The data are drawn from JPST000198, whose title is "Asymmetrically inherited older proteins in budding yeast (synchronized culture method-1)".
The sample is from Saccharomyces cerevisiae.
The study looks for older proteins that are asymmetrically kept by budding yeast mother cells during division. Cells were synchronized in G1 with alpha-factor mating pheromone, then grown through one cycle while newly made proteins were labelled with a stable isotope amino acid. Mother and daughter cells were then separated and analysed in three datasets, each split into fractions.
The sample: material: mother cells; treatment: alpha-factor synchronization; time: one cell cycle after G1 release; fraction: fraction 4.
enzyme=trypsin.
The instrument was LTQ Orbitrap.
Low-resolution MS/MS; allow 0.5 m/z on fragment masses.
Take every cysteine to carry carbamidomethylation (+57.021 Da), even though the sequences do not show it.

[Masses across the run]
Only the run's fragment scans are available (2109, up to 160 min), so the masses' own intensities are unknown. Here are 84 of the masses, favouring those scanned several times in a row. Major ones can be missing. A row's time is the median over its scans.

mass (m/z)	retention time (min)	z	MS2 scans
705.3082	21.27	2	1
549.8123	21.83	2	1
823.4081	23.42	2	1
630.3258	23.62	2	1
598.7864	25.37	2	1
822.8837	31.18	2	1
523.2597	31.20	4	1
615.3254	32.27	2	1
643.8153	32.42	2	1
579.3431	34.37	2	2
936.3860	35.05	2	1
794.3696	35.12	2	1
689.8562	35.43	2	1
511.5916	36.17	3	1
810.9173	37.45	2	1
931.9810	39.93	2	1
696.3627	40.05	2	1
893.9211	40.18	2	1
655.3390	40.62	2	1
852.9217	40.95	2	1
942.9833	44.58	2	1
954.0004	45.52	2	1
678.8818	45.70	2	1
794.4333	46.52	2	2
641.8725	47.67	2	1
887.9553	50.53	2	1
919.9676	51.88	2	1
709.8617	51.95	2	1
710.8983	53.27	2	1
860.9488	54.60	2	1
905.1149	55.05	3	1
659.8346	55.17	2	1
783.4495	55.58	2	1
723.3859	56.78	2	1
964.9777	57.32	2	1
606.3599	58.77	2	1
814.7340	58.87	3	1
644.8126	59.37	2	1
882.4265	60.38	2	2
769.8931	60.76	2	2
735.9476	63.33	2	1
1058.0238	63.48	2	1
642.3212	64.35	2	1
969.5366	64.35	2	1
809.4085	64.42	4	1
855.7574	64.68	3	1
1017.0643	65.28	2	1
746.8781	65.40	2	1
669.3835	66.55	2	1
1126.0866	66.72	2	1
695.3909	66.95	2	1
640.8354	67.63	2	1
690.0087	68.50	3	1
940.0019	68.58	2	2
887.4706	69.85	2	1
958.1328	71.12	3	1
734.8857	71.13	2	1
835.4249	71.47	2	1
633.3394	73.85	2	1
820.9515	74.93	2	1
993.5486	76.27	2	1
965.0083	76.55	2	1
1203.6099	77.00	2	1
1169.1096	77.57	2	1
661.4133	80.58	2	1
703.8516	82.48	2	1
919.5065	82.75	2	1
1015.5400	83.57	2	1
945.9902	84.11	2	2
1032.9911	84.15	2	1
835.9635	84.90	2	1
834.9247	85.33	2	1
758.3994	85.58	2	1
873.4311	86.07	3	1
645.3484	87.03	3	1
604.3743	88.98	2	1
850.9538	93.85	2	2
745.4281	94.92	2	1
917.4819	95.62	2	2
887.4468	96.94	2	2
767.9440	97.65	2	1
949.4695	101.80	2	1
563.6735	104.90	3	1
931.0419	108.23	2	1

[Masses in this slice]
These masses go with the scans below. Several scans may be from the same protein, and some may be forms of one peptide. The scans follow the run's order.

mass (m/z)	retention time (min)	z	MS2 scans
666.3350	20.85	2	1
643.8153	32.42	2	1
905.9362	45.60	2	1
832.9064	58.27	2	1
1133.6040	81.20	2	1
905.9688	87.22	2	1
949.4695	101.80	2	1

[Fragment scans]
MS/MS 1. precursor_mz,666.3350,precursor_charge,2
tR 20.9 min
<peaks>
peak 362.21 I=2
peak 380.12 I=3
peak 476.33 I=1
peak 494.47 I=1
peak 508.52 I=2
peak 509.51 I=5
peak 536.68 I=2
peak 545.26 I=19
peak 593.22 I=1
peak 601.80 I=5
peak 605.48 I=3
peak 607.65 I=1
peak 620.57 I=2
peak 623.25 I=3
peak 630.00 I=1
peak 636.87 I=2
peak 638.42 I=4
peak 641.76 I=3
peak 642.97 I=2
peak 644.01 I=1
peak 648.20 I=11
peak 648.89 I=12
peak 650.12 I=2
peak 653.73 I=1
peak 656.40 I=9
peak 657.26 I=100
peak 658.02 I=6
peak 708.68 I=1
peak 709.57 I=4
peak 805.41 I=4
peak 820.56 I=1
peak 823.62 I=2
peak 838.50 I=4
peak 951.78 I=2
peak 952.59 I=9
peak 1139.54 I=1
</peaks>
Best match: EIHNEAESQLR[Label:13C(6)]
Estimated confidence: confident
Source protein: Fatty acid synthase subunit alpha (FAS2, P19097)
Annotated peaks: 362.21 [b3-H2O]; 380.12 [b3]; 509.51 [y4]; 545.26 [y9++]; 601.80 [y10++]; 605.48 [b5-H2O]; 620.57 [y5-H2O]; 623.25 [b5]; 638.42 [y5]; 657.26 [precursor-H2O++]; 709.57 [y6]; 805.41 [b7-H2O]; 823.62 [b7]; 838.50 [y7]; 952.59 [y8]

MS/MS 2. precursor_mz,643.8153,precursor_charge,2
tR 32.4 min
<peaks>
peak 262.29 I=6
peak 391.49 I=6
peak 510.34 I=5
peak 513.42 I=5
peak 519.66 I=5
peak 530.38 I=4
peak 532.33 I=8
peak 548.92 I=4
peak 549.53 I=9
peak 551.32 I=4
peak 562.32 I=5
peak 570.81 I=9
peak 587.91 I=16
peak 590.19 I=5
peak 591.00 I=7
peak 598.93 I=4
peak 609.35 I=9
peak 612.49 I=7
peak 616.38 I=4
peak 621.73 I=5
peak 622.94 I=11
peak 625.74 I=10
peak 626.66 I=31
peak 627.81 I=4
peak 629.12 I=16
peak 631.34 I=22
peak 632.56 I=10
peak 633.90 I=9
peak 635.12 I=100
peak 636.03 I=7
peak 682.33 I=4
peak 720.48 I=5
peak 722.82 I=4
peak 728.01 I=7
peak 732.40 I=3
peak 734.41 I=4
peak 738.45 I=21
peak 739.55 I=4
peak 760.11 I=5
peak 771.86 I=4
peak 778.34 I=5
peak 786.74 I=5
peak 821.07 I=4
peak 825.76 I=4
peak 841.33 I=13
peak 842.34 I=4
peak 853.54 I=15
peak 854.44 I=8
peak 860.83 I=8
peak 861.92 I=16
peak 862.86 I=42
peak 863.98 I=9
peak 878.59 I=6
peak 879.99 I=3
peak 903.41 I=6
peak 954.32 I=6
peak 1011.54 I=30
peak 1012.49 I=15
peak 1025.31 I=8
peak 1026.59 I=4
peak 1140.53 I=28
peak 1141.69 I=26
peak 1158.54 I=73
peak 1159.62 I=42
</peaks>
Best match: KFGTDEVTFDK
Estimated confidence: confident
Source protein: Ribosomal RNA-processing protein 17 (RRP17, Q04031)
Annotated peaks: 262.29 [y2]; 510.34 [y4]; 532.33 [b5-NH3]; 570.81 [b10++ or y10-H2O++]; 609.35 [y5]; 635.12 [precursor-H2O++]; 720.48 [y6-H2O]; 738.45 [y6]; 739.55 [y6 M+1]; 853.54 [y7]; 854.44 [y7 M+1]; 878.59 [b8]; 1011.54 [y9]; 1012.49 [y9 M+1]; 1140.53 [b10]; 1158.54 [y10]; 1159.62 [y10 M+1]

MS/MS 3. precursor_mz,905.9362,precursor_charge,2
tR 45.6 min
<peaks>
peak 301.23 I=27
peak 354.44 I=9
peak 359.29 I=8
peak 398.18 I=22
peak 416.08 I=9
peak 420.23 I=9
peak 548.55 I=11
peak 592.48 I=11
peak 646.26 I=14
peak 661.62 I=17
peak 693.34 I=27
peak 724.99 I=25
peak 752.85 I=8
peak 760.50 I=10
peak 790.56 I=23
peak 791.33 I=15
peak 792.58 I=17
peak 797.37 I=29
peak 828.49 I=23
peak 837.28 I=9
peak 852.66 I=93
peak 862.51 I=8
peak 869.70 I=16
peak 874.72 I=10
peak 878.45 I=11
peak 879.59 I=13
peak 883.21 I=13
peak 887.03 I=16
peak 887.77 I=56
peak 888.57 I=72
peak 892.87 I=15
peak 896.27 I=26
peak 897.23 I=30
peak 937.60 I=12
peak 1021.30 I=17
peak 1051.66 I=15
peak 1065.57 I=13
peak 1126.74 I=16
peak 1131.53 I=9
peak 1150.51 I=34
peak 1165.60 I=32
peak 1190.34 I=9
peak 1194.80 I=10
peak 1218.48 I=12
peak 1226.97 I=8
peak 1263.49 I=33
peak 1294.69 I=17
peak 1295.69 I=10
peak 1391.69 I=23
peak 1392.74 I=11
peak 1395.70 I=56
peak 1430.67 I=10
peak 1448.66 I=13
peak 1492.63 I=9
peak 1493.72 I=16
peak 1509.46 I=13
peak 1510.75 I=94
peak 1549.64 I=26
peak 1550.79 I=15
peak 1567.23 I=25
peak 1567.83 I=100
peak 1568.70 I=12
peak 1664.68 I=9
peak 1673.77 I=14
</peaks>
Best match: HYDTENNFEIQGLPK[Label:13C(6)]
Estimated confidence: confident
Source protein: Copper transport protein CTR1 (CTR1, P49573)
Annotated peaks: 301.23 [b2]; 398.18 [b3-H2O]; 416.08 [b3]; 420.23 [y4]; 548.55 [y5]; 646.26 [b5]; 661.62 [y6]; 724.99 [b12++]; 760.50 [b6]; 790.56 [y7]; 897.23 [precursor-H2O++]; 937.60 [y8]; 1021.30 [b8]; 1051.66 [y9]; 1150.51 [b9]; 1165.60 [y10]; 1263.49 [b10]; 1294.69 [y11]; 1295.69 [y11 M+1]; 1391.69 [b11]; 1392.74 [b11 M+1]; 1395.70 [y12]; 1430.67 [b12-H2O]; 1448.66 [b12]; 1493.72 [y13-NH3]; 1510.75 [y13]; 1673.77 [y14]

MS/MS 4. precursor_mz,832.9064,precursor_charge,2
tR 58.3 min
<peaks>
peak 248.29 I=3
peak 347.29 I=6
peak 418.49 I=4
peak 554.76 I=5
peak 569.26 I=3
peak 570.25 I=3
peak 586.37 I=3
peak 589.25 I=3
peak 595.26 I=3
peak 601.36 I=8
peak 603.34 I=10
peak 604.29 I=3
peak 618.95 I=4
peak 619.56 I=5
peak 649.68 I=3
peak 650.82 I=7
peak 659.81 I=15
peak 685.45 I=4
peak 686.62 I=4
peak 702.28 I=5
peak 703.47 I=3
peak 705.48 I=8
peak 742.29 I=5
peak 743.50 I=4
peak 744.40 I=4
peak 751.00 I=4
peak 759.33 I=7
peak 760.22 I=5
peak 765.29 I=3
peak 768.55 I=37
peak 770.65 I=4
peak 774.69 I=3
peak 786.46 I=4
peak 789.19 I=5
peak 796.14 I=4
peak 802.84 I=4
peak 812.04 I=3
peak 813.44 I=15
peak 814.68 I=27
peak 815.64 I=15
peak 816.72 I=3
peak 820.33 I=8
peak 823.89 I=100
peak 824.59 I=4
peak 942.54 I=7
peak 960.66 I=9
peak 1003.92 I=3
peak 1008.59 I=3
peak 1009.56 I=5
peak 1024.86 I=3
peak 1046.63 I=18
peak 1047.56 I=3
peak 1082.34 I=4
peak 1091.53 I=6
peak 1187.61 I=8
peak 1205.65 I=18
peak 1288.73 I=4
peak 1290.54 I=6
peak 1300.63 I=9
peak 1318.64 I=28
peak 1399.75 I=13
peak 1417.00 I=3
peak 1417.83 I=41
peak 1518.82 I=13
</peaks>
Best match: EWFRPDEMNIVTK
Estimated confidence: confident
Source protein: Phosphoribomutase (PRM15, Q03262)
Annotated peaks: 248.29 [y2]; 347.29 [y3]; 601.36 [b4-H2O]; 603.34 [b9++]; 659.81 [b10++]; 705.48 [y6]; 768.55 [y12++]; 813.44 [b6-H2O]; 823.89 [precursor-H2O++]; 942.54 [b7-H2O]; 960.66 [b7]; 1046.63 [y9]; 1047.56 [y9 M+1]; 1091.53 [b8]; 1187.61 [b9-H2O]; 1205.65 [b9]; 1300.63 [b10-H2O]; 1318.64 [b10]; 1399.75 [b11-H2O]; 1417.83 [b11]; 1518.82 [b12]

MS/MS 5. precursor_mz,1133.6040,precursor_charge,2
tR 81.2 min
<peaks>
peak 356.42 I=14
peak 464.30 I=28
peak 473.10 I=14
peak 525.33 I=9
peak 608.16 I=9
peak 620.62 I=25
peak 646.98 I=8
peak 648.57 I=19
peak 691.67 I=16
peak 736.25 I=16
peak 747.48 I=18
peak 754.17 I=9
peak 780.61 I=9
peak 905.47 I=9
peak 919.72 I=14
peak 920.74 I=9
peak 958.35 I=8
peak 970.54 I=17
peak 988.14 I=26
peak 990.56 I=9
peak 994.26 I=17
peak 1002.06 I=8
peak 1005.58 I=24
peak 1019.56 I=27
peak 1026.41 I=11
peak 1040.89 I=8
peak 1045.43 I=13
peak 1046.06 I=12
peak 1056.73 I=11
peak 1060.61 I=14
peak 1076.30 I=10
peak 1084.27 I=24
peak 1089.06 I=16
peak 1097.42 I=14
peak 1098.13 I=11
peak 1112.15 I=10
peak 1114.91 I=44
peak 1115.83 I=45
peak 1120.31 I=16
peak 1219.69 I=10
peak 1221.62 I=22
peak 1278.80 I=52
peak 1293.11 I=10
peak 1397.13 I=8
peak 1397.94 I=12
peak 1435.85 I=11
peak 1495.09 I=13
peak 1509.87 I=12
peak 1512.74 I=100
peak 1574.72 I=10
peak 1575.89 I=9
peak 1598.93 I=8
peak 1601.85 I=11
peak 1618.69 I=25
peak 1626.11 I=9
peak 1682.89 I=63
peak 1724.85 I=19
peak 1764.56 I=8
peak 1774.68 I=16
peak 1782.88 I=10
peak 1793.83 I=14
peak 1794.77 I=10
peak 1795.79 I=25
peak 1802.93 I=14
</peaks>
Best match: no reliable match

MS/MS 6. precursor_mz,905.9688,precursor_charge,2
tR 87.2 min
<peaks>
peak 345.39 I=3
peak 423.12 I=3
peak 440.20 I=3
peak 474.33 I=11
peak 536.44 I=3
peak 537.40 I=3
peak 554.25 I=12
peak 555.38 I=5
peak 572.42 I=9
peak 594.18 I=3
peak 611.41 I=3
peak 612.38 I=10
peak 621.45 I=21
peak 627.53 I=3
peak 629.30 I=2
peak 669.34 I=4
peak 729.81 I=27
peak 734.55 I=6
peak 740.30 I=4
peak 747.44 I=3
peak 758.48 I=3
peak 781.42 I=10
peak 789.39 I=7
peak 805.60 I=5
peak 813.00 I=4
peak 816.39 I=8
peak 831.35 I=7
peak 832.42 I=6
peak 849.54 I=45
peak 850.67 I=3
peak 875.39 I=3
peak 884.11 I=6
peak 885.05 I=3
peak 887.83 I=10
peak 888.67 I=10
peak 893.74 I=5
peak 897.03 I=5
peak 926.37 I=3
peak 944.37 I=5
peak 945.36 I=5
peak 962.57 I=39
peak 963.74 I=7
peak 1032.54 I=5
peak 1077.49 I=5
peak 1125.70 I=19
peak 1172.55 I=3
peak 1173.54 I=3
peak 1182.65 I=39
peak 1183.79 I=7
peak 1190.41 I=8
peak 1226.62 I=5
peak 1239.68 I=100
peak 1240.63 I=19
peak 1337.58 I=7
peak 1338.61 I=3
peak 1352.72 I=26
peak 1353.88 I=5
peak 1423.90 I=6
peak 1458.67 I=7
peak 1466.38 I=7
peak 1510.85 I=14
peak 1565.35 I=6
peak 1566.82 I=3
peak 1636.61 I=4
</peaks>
Best match: NSVSAIGGYIDIFEVAR
Estimated confidence: confident
Source protein: Putative pyridoxal reductase (YPR127W, Q06494)
Annotated peaks: 345.39 [y3]; 474.33 [y4]; 554.25 [b6-H2O]; 572.42 [b6]; 611.41 [b7-H2O]; 612.38 [b7-NH3]; 621.45 [y5]; 629.30 [b7]; 669.34 [b8-NH3]; 734.55 [y6]; 805.60 [y15++]; 849.54 [y7]; 850.67 [y7 M+1]; 897.03 [precursor-H2O++]; 962.57 [y8]; 963.74 [y8 M+1]; 1077.49 [b11]; 1125.70 [y9]; 1182.65 [y10]; 1183.79 [y10 M+1]; 1239.68 [y11]; 1240.63 [y11 M+1]; 1337.58 [b13]; 1338.61 [b13 M+1]; 1352.72 [y12]; 1353.88 [y12 M+1]; 1423.90 [y13]; 1510.85 [y14]

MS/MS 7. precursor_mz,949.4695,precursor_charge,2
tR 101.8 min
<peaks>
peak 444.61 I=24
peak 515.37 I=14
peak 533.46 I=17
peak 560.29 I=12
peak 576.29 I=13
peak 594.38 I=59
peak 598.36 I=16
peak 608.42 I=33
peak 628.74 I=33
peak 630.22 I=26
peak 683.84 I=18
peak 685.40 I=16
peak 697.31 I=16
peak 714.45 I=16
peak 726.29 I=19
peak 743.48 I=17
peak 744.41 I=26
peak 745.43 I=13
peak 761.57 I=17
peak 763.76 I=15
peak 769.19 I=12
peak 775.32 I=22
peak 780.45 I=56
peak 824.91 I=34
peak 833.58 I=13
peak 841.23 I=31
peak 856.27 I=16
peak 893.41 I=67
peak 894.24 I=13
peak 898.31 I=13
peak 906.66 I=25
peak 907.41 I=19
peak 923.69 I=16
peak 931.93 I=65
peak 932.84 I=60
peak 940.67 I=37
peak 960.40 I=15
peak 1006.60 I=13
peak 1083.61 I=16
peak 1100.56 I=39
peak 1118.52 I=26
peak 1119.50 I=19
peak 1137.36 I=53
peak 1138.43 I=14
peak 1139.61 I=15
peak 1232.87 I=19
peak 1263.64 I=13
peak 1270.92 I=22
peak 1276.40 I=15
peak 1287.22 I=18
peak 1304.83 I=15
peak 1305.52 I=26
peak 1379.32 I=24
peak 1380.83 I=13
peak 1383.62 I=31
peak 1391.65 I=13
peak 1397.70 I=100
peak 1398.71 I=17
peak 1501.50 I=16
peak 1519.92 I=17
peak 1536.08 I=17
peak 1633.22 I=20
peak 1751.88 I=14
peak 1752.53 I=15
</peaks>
Best match: SVSQVFIDEIWSQMTK
Estimated confidence: confident
Source protein: Vacuolar protein-sorting-associated protein 25 (VPS25, P47142)
Annotated peaks: 576.29 [y5-H2O]; 594.38 [y5]; 630.22 [b6-H2O]; 743.48 [b7-H2O]; 744.41 [b7-NH3]; 745.43 [b7-NH3 M+1]; 761.57 [b7]; 780.45 [y6]; 893.41 [y7]; 894.24 [y7 M+1]; 940.67 [precursor-H2O++]; 1100.56 [b10-H2O]; 1118.52 [b10]; 1119.50 [b10 M+1]; 1137.36 [y9]; 1138.43 [y9 M+1]; 1304.83 [b11]; 1391.65 [b12]; 1397.70 [y11]; 1398.71 [y11 M+1]; 1519.92 [b13]; 1751.88 [b15]

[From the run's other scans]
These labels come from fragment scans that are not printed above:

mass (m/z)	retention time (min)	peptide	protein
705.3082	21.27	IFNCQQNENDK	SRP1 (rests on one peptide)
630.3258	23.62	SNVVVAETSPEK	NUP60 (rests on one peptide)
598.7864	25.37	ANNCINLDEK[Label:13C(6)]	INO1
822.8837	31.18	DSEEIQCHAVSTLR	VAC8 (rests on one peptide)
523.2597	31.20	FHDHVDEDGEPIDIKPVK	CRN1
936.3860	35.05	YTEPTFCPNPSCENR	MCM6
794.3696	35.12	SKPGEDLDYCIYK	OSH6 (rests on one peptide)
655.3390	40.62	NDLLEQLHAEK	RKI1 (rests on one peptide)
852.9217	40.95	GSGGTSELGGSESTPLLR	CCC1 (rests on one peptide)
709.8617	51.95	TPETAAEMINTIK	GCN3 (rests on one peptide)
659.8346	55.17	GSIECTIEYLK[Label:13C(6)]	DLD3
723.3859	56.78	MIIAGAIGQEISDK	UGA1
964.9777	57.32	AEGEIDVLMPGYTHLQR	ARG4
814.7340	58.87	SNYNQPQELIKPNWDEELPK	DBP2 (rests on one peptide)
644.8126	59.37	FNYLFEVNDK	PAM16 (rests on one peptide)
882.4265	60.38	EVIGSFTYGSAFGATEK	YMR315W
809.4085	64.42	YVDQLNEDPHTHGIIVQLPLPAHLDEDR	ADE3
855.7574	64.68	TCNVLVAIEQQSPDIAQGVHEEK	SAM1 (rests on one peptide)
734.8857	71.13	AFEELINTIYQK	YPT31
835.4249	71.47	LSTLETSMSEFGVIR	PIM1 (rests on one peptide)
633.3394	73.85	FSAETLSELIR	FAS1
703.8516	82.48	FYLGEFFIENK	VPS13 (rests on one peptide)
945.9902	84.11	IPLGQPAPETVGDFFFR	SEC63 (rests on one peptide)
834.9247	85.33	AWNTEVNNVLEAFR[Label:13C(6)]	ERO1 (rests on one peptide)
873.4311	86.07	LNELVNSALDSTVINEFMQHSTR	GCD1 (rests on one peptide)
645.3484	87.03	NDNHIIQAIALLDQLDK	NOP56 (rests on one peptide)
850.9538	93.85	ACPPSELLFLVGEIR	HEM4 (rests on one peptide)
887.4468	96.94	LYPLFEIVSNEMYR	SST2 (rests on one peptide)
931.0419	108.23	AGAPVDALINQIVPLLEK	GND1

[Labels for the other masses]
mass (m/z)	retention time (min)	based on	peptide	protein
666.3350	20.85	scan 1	EIHNEAESQLR[Label:13C(6)]	FAS2
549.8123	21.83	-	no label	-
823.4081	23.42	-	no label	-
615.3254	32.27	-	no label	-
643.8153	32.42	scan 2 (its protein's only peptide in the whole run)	KFGTDEVTFDK	RRP17 (rests on one peptide)
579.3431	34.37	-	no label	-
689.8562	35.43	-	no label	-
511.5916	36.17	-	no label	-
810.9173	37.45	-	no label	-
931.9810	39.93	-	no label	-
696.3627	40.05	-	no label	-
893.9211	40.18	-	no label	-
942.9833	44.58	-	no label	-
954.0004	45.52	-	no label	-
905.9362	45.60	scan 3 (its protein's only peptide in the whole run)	HYDTENNFEIQGLPK[Label:13C(6)]	CTR1 (rests on one peptide)
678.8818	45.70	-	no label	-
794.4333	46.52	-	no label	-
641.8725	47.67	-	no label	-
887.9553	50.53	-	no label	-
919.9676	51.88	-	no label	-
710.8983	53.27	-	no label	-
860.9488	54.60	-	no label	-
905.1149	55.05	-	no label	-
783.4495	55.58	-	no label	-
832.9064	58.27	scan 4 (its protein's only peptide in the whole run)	EWFRPDEMNIVTK	PRM15 (rests on one peptide)
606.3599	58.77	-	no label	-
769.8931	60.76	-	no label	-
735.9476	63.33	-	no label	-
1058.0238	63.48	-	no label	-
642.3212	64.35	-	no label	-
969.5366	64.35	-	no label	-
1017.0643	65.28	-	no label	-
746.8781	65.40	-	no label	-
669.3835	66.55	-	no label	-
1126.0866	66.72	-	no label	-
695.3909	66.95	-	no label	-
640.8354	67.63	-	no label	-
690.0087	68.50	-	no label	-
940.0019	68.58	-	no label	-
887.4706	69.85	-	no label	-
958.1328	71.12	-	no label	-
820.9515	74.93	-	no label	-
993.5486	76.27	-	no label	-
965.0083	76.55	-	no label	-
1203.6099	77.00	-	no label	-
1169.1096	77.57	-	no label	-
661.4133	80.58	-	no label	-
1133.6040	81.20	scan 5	no label	-
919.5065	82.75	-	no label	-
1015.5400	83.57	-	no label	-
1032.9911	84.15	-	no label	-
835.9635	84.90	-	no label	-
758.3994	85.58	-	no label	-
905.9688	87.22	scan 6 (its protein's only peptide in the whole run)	NSVSAIGGYIDIFEVAR	YPR127W (rests on one peptide)
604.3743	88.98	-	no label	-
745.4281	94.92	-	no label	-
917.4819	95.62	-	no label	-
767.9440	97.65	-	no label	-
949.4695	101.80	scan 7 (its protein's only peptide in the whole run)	SVSQVFIDEIWSQMTK	VPS25 (rests on one peptide)
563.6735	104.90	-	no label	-